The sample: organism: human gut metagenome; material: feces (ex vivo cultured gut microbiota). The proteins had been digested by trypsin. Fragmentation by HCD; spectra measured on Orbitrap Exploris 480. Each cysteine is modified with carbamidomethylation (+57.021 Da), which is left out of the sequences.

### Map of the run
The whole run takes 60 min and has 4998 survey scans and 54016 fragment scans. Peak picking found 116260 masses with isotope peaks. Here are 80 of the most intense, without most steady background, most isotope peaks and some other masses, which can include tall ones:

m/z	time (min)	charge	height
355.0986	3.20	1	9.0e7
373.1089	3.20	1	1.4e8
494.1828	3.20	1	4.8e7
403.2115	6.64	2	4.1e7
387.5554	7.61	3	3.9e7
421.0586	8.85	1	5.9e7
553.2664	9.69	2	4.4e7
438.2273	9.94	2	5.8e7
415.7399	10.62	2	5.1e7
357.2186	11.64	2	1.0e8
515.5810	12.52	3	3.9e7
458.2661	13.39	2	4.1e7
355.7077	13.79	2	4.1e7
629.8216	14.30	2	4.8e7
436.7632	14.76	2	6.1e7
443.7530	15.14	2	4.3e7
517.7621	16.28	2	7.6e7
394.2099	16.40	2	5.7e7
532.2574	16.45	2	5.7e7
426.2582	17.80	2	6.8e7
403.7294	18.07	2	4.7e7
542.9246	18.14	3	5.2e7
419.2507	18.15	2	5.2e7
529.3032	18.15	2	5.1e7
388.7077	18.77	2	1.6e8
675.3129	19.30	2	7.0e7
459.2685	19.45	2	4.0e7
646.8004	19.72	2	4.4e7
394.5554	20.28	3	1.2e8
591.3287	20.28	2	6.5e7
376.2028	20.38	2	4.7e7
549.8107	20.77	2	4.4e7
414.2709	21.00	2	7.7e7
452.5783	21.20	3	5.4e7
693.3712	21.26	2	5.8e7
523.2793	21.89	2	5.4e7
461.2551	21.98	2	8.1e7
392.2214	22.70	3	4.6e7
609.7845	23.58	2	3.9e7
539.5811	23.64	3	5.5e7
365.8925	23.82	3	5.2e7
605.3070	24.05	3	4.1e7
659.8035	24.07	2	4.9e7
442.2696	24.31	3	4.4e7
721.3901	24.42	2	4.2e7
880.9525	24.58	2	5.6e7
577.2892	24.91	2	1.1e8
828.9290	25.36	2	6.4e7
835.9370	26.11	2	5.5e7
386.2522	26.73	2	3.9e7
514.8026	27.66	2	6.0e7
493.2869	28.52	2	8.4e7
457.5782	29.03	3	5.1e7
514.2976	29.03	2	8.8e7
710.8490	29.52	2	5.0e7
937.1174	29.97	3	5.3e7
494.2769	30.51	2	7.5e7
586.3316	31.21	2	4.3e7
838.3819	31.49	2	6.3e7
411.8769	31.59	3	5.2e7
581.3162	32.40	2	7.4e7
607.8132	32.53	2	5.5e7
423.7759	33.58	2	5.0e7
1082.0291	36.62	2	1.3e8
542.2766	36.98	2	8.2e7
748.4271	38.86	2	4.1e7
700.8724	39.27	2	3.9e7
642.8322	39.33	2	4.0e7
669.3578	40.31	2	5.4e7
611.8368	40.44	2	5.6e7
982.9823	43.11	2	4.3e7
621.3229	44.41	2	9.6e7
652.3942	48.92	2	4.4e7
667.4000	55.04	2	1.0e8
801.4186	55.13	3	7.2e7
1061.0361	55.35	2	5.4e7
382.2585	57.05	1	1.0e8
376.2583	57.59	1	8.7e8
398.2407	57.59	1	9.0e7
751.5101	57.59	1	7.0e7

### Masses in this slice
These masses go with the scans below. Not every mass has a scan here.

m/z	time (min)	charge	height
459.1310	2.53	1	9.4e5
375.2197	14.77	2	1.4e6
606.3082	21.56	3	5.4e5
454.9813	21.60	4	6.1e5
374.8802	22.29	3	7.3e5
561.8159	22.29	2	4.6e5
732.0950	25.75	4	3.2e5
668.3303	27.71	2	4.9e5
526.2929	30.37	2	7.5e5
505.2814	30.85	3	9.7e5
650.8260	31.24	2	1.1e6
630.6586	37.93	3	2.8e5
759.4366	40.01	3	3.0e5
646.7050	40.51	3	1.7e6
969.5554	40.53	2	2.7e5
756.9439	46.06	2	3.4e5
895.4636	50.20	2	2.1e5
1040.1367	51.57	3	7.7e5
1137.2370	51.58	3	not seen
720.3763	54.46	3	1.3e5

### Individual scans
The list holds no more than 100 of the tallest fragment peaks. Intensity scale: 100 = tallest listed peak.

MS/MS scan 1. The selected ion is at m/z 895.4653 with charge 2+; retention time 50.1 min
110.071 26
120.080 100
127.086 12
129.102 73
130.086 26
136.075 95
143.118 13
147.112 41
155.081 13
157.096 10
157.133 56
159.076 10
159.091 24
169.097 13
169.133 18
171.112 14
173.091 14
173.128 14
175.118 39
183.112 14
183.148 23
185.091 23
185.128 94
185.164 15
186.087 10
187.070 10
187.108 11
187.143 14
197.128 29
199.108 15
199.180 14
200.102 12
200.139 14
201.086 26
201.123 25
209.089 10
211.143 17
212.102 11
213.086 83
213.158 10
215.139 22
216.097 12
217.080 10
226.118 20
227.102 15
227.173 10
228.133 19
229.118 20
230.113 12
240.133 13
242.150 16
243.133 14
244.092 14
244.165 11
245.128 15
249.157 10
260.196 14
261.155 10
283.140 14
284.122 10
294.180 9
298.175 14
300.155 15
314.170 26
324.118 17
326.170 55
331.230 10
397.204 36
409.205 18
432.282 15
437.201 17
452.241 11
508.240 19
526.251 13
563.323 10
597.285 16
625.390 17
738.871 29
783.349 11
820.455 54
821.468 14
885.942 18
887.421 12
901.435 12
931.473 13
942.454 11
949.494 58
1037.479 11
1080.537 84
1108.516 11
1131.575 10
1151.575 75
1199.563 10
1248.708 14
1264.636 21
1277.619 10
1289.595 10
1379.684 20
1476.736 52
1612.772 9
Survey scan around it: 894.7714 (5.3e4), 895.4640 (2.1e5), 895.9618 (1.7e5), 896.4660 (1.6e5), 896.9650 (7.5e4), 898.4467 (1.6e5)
Annotation:
147.11: y_1+
260.20: y_2+
331.23: y_3+
432.28: y_4+
563.32: y_5+
820.46: y_8+
949.49: y_9+
1080.54: y_10+
1151.58: y_11+
1379.68: y_13+
1476.74: y_14+
738.87: y_14++
185.13: b_2+
314.17: b_3+
526.25: b_5+
129.10: y_1-H2O+
130.09: y_1-NH3+
508.24: b_5-H2O+
157.13: a_2+
300.16: internal DLA
326.17: internal PDL
397.20: internal PDLA
Best candidate: LAEPDLAMEGSLMTALK - good

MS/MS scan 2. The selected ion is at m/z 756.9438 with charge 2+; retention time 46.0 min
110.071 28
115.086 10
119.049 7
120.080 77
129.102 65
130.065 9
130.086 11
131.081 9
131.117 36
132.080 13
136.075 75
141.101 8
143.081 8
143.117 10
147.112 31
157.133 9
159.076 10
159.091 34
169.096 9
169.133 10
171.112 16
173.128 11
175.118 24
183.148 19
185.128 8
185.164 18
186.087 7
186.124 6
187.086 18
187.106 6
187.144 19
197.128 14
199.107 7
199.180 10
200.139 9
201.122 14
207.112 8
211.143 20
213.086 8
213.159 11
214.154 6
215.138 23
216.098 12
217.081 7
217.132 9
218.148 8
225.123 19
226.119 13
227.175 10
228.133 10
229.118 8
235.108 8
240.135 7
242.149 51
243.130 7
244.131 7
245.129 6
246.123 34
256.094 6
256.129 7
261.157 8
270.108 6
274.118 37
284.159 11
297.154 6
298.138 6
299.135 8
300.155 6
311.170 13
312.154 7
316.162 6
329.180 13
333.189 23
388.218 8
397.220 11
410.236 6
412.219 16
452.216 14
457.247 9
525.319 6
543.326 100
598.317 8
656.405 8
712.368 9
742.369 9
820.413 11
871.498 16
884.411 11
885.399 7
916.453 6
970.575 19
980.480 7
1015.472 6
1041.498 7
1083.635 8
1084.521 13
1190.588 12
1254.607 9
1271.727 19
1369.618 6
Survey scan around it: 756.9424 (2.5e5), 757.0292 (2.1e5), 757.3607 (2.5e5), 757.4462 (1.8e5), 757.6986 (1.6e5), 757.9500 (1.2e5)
Annotation:
147.11: y_1+
333.19: y_2+
543.33: y_4+
656.41: y_5+
871.50: y_7+
1271.73: y_11+
242.15: b_2+
329.18: b_3+
129.10: y_1-H2O+
130.09: y_1-NH3+
316.16: y_2-NH3+
225.12: b_2-NH3+
311.17: b_3-H2O+
312.15: b_3-NH3+
412.22: b_4-H2O+
214.15: a_2+
397.22: internal PLW
159.09: Imm-W
Best candidate: IQSTIVNTIPLWK - firm

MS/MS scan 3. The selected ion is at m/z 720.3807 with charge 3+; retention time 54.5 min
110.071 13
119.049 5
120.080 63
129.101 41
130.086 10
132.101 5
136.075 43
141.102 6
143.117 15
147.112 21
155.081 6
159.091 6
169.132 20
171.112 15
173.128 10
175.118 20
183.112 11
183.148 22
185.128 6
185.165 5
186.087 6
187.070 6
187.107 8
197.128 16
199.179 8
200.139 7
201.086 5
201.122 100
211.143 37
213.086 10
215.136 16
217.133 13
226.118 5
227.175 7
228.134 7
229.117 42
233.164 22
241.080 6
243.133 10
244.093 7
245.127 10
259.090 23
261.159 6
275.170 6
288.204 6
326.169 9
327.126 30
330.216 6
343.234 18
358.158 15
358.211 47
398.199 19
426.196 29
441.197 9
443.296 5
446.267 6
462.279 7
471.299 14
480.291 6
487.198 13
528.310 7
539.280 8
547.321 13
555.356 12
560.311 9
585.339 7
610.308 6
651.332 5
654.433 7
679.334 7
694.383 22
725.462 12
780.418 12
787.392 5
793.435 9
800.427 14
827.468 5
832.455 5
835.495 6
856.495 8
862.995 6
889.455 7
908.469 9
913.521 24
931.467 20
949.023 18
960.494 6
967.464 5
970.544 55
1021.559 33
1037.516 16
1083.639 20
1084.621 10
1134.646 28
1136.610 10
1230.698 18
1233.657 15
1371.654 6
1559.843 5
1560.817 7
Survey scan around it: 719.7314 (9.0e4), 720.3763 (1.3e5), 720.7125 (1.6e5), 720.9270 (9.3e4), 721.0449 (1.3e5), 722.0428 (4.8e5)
Annotation: -
Best candidate: not identified

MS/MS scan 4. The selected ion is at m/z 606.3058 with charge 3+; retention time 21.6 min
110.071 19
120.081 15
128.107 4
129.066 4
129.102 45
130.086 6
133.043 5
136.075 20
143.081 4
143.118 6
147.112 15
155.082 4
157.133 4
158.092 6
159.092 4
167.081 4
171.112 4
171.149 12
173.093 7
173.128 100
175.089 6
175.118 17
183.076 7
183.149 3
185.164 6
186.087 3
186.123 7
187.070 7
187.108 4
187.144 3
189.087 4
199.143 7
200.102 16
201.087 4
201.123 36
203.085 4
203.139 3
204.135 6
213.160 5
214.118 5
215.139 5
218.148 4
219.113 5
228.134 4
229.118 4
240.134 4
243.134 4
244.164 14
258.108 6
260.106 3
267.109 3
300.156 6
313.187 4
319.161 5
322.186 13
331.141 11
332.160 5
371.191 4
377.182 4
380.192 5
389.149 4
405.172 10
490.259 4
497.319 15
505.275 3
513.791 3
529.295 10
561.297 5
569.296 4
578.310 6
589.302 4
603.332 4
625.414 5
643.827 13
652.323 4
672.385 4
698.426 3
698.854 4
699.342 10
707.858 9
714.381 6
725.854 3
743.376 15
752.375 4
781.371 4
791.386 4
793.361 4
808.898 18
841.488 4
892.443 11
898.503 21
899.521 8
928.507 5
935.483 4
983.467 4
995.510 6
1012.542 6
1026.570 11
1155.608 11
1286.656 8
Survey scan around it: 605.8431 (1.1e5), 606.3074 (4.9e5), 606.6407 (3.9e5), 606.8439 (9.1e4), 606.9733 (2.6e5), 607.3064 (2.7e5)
Annotation:
147.11: y_1+
244.16: y_2+
497.32: y_4+
625.41: y_5+
841.49: y_7+
898.50: y_8+
1026.57: y_9+
513.79: y_9++
1155.61: y_10+
578.31: y_10++
1286.66: y_11+
643.83: y_11++
707.86: y_12++
743.38: y_13++
808.90: y_14++
201.12: b_2+
332.16: b_3+
129.10: y_1-H2O+
130.09: y_1-NH3+
505.28: y_9-NH3++
569.30: y_10-H2O++
698.85: y_12-H2O++
699.34: y_12-NH3++
173.13: a_2+
158.09: internal QG-CO
175.09: internal MA-CO
186.09: internal QG
200.10: internal AQ
203.09: internal MA
258.11: internal EQ
260.11: internal QM
331.14: internal MAQ
389.15: internal QME
Best candidate: SIMAQMEQGSEKPRPK - firm

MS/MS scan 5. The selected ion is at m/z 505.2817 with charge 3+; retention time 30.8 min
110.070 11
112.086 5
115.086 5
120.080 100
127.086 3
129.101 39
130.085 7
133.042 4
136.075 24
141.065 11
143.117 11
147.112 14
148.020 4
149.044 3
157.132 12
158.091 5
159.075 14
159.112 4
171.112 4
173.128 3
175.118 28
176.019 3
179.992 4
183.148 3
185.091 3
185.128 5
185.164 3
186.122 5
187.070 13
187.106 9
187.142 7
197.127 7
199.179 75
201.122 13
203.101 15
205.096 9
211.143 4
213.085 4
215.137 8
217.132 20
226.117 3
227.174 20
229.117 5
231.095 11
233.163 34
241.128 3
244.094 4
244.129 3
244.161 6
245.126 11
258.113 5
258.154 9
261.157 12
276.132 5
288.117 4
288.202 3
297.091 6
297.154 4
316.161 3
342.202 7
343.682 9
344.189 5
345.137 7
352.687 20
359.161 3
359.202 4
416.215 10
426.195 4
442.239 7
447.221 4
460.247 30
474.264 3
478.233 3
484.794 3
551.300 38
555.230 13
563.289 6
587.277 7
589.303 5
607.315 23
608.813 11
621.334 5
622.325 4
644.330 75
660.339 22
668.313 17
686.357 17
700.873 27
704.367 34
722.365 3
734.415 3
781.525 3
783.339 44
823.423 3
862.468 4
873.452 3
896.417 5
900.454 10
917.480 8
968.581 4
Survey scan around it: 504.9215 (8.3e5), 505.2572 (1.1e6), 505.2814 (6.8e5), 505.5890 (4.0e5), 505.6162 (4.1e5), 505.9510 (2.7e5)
Annotation:
175.12: y_1+
288.20: y_2+
917.48: y_7+
551.30: y_9++
608.81: y_10++
644.33: y_11++
700.87: y_12++
227.17: b_2+
158.09: y_1-NH3+
900.45: y_7-NH3+
199.18: a_2+
112.09: Imm-R-NH3
Best candidate: LLADAITREENLR - firm

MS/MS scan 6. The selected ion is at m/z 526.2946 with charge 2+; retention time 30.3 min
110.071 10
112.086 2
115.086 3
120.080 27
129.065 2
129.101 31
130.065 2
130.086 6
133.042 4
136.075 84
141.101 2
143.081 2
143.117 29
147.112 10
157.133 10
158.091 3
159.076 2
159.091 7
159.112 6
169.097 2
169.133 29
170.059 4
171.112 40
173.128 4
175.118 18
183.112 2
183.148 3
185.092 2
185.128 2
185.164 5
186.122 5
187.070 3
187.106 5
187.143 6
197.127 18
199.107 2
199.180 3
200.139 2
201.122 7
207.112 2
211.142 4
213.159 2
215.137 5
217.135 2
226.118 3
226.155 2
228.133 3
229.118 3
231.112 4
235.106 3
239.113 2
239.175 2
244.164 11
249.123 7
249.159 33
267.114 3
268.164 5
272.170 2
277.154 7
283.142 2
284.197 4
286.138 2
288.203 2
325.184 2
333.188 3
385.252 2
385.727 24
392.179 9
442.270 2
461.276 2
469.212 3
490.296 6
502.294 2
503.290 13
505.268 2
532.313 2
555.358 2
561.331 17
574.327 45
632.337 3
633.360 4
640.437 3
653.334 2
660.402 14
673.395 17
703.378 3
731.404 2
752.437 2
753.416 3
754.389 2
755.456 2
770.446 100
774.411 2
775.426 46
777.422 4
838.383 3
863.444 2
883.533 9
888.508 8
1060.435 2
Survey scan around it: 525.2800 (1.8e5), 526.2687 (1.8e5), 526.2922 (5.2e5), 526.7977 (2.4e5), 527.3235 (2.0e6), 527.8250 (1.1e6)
Annotation:
175.12: y_1+
288.20: y_2+
490.30: y_4+
561.33: y_5+
660.40: y_6+
775.43: y_7+
888.51: y_8+
277.15: b_2+
392.18: b_3+
158.09: y_1-NH3+
249.16: a_2+
286.14: internal DVA
112.09: Imm-R-NH3
136.08: Imm-Y
Best candidate: YLDVATTLR - firm

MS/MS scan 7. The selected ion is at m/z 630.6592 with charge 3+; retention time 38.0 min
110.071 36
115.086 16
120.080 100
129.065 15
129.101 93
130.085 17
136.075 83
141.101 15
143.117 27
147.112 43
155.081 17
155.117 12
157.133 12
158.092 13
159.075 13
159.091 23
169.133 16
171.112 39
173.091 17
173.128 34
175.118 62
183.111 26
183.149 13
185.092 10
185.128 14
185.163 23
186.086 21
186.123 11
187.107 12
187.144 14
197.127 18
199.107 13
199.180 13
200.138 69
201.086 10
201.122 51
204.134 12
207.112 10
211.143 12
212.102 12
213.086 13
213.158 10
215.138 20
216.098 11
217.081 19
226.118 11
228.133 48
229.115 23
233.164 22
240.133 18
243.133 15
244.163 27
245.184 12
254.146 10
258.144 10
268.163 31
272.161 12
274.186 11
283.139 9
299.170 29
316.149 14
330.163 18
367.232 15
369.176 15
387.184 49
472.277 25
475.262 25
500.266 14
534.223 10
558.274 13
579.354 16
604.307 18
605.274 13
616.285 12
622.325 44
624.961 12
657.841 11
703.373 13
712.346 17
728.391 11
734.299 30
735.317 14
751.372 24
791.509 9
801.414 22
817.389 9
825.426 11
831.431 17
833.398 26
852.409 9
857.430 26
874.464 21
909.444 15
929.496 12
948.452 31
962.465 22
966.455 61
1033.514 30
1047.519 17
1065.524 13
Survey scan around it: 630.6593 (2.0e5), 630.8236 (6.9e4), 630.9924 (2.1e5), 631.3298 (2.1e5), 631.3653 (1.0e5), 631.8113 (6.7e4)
Annotation:
175.12: y_1+
274.19: y_2+
475.26: y_4+
622.33: y_5+
751.37: y_6+
852.41: y_7+
909.44: y_8+
966.46: y_9+
1065.52: y_10+
201.12: b_2+
316.15: b_3+
558.27: b_5+
712.35: b_7+
825.43: b_8+
158.09: y_1-NH3+
604.31: y_5-H2O+
948.45: y_9-H2O+
1047.52: y_10-H2O+
657.84: y_13-H2O++
183.11: b_2-H2O+
173.13: a_2+
216.10: internal GGT
268.16: internal PGL
330.16: internal TDI
367.23: internal PGLV
120.08: Imm-F
Best candidate: VTDIEPGLVGGTEFSNVR - firm

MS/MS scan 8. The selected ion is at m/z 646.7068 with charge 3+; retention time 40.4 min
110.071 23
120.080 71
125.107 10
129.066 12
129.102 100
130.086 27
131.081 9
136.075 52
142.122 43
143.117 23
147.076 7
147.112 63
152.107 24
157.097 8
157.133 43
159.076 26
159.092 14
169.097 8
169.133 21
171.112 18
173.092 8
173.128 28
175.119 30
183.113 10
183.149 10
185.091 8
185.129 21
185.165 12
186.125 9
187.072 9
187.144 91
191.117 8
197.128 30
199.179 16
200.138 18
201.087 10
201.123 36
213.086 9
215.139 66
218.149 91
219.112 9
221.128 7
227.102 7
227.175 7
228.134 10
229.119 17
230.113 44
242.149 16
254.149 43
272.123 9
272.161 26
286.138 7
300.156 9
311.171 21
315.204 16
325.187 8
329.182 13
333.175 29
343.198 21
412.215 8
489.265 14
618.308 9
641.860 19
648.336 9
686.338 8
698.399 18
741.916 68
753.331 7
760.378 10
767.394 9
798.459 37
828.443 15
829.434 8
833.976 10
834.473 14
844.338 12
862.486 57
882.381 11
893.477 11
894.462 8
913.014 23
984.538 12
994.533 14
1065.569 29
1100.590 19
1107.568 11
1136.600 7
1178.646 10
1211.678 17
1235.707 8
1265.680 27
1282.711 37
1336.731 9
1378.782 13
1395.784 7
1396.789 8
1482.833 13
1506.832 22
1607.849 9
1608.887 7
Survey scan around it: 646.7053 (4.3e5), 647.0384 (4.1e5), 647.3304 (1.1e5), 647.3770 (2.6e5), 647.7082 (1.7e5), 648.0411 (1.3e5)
Annotation:
147.11: y_1+
218.15: y_2+
333.18: y_3+
489.27: y_5+
618.31: y_6+
828.44: y_8+
984.54: y_9+
1211.68: y_11+
1282.71: y_12+
641.86: y_12++
1395.78: y_13+
698.40: y_13++
1482.83: y_14+
741.92: y_14++
798.46: y_15++
833.98: y_16++
862.49: y_17++
913.01: y_18++
215.14: b_2+
272.16: b_3+
343.20: b_4+
129.10: y_1-H2O+
130.09: y_1-NH3+
200.14: y_2-H2O+
201.12: y_2-NH3+
1265.68: y_12-NH3+
1378.78: y_13-NH3+
197.13: b_2-H2O+
254.15: b_3-H2O+
325.19: b_4-H2O+
187.14: a_2+
315.20: a_4+
129.07: internal GA
131.08: internal TG-CO
157.10: internal GV
157.13: internal AL-CO
159.08: internal TG
185.13: internal AL
187.07: internal EG
228.13: internal NI
230.11: internal TGA
242.15: internal GAL
272.12: internal GVD
286.14: internal EGV
300.16: internal IEG
329.18: internal GALS
834.47: y_16++ 13C
1396.79: y_13+ 13C
Best candidate: LTGALSIANIRPIEGVDAK - firm

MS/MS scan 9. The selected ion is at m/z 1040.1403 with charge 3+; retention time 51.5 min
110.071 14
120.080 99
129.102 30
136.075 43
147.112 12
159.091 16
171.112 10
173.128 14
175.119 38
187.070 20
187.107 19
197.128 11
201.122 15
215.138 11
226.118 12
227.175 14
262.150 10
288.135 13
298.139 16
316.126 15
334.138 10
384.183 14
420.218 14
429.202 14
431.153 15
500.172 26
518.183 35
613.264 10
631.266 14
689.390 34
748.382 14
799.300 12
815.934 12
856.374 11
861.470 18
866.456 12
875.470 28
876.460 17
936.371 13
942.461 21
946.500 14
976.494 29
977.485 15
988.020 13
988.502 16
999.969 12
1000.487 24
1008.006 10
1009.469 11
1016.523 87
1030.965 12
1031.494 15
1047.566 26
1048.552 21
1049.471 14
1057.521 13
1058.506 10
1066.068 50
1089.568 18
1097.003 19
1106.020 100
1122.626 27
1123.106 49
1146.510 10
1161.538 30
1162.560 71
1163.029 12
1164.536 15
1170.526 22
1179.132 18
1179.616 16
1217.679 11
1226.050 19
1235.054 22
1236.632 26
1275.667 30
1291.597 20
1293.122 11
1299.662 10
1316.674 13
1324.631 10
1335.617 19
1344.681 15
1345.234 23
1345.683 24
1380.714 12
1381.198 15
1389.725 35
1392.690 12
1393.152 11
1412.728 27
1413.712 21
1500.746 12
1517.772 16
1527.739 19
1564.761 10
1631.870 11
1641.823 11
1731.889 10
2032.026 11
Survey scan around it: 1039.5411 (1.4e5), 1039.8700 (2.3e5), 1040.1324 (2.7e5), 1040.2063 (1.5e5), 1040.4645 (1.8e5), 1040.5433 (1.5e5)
Annotation:
175.12: y_1+
262.15: y_2+
689.39: y_7+
875.47: y_8+
946.50: y_9+
1047.57: y_10+
1162.56: y_11+
1275.67: y_12+
1412.73: y_13+
1527.74: y_14+
942.46: y_17++
999.97: y_18++
1106.02: y_20++
1170.53: y_21++
1235.05: y_22++
1291.60: y_23++
187.07: b_2+
334.14: b_3+
1097.00: y_20-H2O++
1161.54: y_21-H2O++
1226.05: y_22-H2O++
316.13: b_3-H2O+
431.15: b_4-H2O+
518.18: b_5-H2O+
631.27: b_6-H2O+
110.07: Imm-H
120.08: Imm-F
159.09: Imm-W
Best candidate: EGFDSLEEPDDNELDHLDTAWGASVLSR as its M+1 isotope - firm

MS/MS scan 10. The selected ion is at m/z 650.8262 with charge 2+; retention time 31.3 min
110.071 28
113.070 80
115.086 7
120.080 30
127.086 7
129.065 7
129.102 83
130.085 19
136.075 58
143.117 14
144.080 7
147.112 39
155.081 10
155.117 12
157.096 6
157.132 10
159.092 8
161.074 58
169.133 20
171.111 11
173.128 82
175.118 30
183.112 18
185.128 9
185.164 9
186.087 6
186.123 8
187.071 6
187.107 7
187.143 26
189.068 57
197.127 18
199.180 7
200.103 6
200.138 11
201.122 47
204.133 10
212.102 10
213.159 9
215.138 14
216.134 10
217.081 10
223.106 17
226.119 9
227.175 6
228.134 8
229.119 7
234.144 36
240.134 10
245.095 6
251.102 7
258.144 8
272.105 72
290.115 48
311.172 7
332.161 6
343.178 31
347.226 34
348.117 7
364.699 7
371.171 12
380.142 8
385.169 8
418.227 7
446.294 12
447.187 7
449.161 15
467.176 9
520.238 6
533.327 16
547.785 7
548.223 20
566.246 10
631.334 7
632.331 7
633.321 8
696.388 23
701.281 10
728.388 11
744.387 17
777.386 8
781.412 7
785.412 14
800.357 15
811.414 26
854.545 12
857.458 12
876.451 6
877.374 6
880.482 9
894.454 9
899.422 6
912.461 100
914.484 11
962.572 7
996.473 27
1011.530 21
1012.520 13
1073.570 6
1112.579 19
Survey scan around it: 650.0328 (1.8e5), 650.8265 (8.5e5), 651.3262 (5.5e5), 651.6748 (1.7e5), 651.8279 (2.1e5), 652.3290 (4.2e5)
Annotation:
147.11: y_1+
234.14: y_2+
347.23: y_3+
446.29: y_4+
533.33: y_5+
696.39: y_6+
811.41: y_7+
912.46: y_8+
1011.53: y_9+
1112.58: y_10+
189.07: b_2+
290.12: b_3+
129.10: y_1-H2O+
130.09: y_1-NH3+
216.13: y_2-H2O+
894.45: y_8-H2O+
547.79: y_10-H2O++
272.11: b_3-H2O+
371.17: b_4-H2O+
161.07: a_2+
332.16: internal MTV
380.14: internal TDY
467.18: internal TDYS
136.08: Imm-Y
Best candidate: GMTVTDYSVLSK - firm

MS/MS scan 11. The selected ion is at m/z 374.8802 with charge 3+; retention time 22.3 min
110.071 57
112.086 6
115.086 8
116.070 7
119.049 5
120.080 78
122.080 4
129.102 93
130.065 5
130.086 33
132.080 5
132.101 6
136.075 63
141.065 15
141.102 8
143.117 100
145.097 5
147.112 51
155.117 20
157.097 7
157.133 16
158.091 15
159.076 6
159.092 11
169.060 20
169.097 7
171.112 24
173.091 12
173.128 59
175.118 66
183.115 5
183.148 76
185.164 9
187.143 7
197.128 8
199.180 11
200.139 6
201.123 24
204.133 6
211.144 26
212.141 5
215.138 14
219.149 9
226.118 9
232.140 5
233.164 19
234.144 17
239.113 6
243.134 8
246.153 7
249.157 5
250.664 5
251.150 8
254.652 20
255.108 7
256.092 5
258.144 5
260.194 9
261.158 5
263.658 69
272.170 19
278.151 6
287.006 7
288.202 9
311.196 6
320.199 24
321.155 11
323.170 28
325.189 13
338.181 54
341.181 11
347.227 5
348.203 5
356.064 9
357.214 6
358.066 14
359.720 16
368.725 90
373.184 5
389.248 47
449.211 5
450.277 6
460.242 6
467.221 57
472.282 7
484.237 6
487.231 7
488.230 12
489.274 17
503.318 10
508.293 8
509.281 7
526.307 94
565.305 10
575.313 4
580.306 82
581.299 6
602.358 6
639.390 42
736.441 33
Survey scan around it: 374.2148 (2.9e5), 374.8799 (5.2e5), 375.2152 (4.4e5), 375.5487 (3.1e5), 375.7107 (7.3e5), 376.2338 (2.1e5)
Annotation:
175.12: y_1+
288.20: y_2+
389.25: y_3+
526.31: y_4+
263.66: y_4++
639.39: y_5+
320.20: y_5++
736.44: y_6+
368.73: y_6++
484.24: b_5+
158.09: y_1-NH3+
508.29: y_4-H2O+
509.28: y_4-NH3+
254.65: y_4-H2O++
311.20: y_5-H2O++
359.72: y_6-H2O++
169.06: b_2-H2O+
256.09: b_3-H2O+
159.08: a_2+
258.14: internal GSI
348.20: internal PLH
110.07: Imm-H
112.09: Imm-R-NH3
Best candidate: EGSIPLHTLR - good

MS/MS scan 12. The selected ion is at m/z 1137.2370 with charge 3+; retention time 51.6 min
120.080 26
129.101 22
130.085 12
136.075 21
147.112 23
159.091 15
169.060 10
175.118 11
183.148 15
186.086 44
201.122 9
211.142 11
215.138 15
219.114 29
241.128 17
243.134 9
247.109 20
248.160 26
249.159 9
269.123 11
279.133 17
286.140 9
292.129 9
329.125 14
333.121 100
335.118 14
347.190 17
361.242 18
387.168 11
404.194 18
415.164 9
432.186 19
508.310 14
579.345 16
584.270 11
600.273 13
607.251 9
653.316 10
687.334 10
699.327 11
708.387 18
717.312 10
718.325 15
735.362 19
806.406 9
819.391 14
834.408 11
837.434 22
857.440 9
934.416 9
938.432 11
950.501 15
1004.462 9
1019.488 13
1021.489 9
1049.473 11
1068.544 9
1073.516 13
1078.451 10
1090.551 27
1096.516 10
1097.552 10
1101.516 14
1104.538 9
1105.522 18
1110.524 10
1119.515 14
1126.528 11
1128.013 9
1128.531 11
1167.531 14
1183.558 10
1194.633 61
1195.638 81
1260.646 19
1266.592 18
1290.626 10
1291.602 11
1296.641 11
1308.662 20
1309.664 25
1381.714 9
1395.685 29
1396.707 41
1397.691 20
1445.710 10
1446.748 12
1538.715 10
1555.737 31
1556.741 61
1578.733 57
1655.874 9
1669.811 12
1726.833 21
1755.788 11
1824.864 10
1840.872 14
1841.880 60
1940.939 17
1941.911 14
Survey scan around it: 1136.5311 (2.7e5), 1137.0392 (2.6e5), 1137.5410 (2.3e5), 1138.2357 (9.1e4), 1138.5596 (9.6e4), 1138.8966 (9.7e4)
Annotation: -
Best candidate: unidentified
Several fragments fit a peptide of similar m/z: GQM[Oxidation]VNGICSNPFLEEAFLTK [z=2] - y_1+ 147.11, b_2+ 186.09, y_2+ 248.16, b_3+ 333.12, y_3+ 361.24, y_4+ 508.31, y_7+ 837.43, y_10+ 1194.63, y_13+ 1555.74

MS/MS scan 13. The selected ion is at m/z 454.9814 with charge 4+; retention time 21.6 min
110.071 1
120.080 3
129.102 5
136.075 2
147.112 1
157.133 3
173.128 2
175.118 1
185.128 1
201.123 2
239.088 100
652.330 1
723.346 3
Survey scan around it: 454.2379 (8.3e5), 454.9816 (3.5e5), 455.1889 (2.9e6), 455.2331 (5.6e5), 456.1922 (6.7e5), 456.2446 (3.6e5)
Annotation:
147.11: y_1+
201.12: b_2+
129.10: y_1-H2O+
173.13: a_2+
Best candidate: SIMAQMEQGSEKPRPK - tentative

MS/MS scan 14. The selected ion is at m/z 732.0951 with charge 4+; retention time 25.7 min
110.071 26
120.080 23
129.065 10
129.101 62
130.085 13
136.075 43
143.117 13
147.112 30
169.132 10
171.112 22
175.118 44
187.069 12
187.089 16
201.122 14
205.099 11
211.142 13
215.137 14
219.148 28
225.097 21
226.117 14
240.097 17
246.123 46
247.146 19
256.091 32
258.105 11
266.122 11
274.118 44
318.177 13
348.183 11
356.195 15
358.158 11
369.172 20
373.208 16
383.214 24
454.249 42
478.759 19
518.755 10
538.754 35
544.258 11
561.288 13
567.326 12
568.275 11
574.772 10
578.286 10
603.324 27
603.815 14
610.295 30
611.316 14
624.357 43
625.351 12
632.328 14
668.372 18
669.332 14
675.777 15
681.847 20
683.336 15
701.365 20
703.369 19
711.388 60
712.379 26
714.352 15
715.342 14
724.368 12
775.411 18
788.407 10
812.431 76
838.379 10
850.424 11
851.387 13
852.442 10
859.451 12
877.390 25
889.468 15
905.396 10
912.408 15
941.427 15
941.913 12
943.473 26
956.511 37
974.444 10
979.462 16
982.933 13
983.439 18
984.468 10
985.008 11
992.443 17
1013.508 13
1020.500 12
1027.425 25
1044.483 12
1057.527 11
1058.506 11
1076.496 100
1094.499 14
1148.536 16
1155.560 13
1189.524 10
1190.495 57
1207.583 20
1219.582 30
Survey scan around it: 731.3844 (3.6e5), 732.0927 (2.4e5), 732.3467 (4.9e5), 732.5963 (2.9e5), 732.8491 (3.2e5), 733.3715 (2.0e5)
Annotation:
175.12: y_1+
383.21: y_3+
454.25: y_4+
567.33: y_5+
624.36: y_6+
711.39: y_7+
356.20: y_7++
812.43: y_8+
943.47: y_9+
1044.48: y_19++
369.17: b_6++
838.38: b_7+
1189.52: b_10+
877.39: b_15++
941.43: b_16++
1155.56: y_11-NH3+
578.29: y_11-NH3++
982.93: b_17-H2O++
983.44: b_17-NH3++
171.11: a_2+
110.07: Imm-H
136.08: Imm-Y
Best candidate: TPQCHLTSTYKGTYDQTMTSGIAAHR - firm

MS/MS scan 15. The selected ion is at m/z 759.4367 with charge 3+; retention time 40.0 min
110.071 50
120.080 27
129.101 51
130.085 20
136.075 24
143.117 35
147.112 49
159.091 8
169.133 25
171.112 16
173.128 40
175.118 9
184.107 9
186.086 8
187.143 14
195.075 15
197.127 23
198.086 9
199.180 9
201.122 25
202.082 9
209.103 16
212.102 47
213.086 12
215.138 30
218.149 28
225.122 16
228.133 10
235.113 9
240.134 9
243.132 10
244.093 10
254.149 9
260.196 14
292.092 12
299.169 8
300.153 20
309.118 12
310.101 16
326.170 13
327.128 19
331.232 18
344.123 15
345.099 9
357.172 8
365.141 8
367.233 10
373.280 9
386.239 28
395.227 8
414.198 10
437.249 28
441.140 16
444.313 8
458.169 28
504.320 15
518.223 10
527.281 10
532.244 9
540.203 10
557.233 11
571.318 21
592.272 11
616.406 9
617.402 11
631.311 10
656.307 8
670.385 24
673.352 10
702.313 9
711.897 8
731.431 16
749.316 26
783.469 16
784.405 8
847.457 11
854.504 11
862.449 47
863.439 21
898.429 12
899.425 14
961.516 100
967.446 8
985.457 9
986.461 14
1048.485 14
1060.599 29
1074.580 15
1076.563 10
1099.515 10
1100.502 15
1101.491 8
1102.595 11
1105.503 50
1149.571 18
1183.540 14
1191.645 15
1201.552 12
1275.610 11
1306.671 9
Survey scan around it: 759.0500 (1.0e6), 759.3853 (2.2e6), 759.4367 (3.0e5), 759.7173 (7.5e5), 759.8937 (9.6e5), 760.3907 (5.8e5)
Annotation:
147.11: y_1+
218.15: y_2+
386.24: y_4+
571.32: y_6+
670.39: y_7+
783.47: y_8+
854.50: y_9+
171.11: b_2+
299.17: b_3+
414.20: b_4+
527.28: b_5+
711.90: b_14++
129.10: y_1-H2O+
130.09: y_1-NH3+
201.12: y_2-NH3+
143.12: a_2+
Best candidate: AVQDIILKN[Deamidated]GALNAAIVGQPAAK - fair / AVQDIILKNGALN[Deamidated]AAIVGQPAAK - speculative

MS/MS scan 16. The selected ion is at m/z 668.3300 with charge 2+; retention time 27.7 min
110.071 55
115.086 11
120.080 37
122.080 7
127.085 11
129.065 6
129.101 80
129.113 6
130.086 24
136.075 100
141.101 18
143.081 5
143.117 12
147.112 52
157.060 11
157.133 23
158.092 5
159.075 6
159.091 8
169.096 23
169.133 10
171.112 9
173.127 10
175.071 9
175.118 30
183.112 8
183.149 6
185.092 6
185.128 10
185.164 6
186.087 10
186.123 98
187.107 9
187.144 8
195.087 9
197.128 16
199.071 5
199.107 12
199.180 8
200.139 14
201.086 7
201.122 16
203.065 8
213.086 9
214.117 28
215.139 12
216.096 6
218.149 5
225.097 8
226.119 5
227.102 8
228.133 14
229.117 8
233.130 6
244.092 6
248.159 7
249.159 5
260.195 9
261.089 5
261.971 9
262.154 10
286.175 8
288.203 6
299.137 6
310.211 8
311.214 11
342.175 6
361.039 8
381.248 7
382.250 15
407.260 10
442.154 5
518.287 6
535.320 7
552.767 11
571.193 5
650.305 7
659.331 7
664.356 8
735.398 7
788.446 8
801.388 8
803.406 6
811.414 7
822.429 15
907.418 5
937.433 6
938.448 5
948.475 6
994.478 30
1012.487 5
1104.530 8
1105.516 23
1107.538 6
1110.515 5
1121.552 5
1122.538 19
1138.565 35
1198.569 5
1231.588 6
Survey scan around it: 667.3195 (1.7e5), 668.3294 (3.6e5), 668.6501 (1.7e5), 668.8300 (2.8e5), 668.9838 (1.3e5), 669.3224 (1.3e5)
Annotation:
147.11: y_1+
260.20: y_2+
407.26: y_3+
535.32: y_4+
664.36: y_5+
735.40: y_6+
822.43: y_7+
994.48: y_9+
1122.54: y_10+
214.12: b_2+
342.18: b_3+
129.10: y_1-H2O+
130.09: y_1-NH3+
1104.53: y_10-H2O+
1105.52: y_10-NH3+
552.77: y_10-H2O++
186.12: a_2+
120.08: Imm-F
Best candidate: NVQGDSAEQFLK - firm

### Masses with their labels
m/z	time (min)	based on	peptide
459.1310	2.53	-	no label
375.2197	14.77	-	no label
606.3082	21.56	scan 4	SIMAQMEQGSEKPRPK
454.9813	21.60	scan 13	SIMAQMEQGSEKPRPK (uncertain)
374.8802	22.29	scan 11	EGSIPLHTLR
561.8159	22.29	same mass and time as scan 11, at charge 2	EGSIPLHTLR
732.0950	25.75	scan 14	TPQCHLTSTYKGTYDQTMTSGIAAHR
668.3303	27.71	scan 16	NVQGDSAEQFLK
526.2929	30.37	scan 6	YLDVATTLR
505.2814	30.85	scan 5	LLADAITREENLR
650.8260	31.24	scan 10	GMTVTDYSVLSK
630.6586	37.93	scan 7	VTDIEPGLVGGTEFSNVR
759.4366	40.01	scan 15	AVQDIILKN[Deamidated]GALNAAIVGQPAAK (uncertain)
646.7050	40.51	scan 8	LTGALSIANIRPIEGVDAK
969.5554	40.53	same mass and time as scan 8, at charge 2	LTGALSIANIRPIEGVDAK
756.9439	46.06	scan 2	IQSTIVNTIPLWK
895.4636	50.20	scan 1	LAEPDLAMEGSLMTALK
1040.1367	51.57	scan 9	EGFDSLEEPDDNELDHLDTAWGASVLSR as its M+1 isotope
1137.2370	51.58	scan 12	no label
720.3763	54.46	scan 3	no label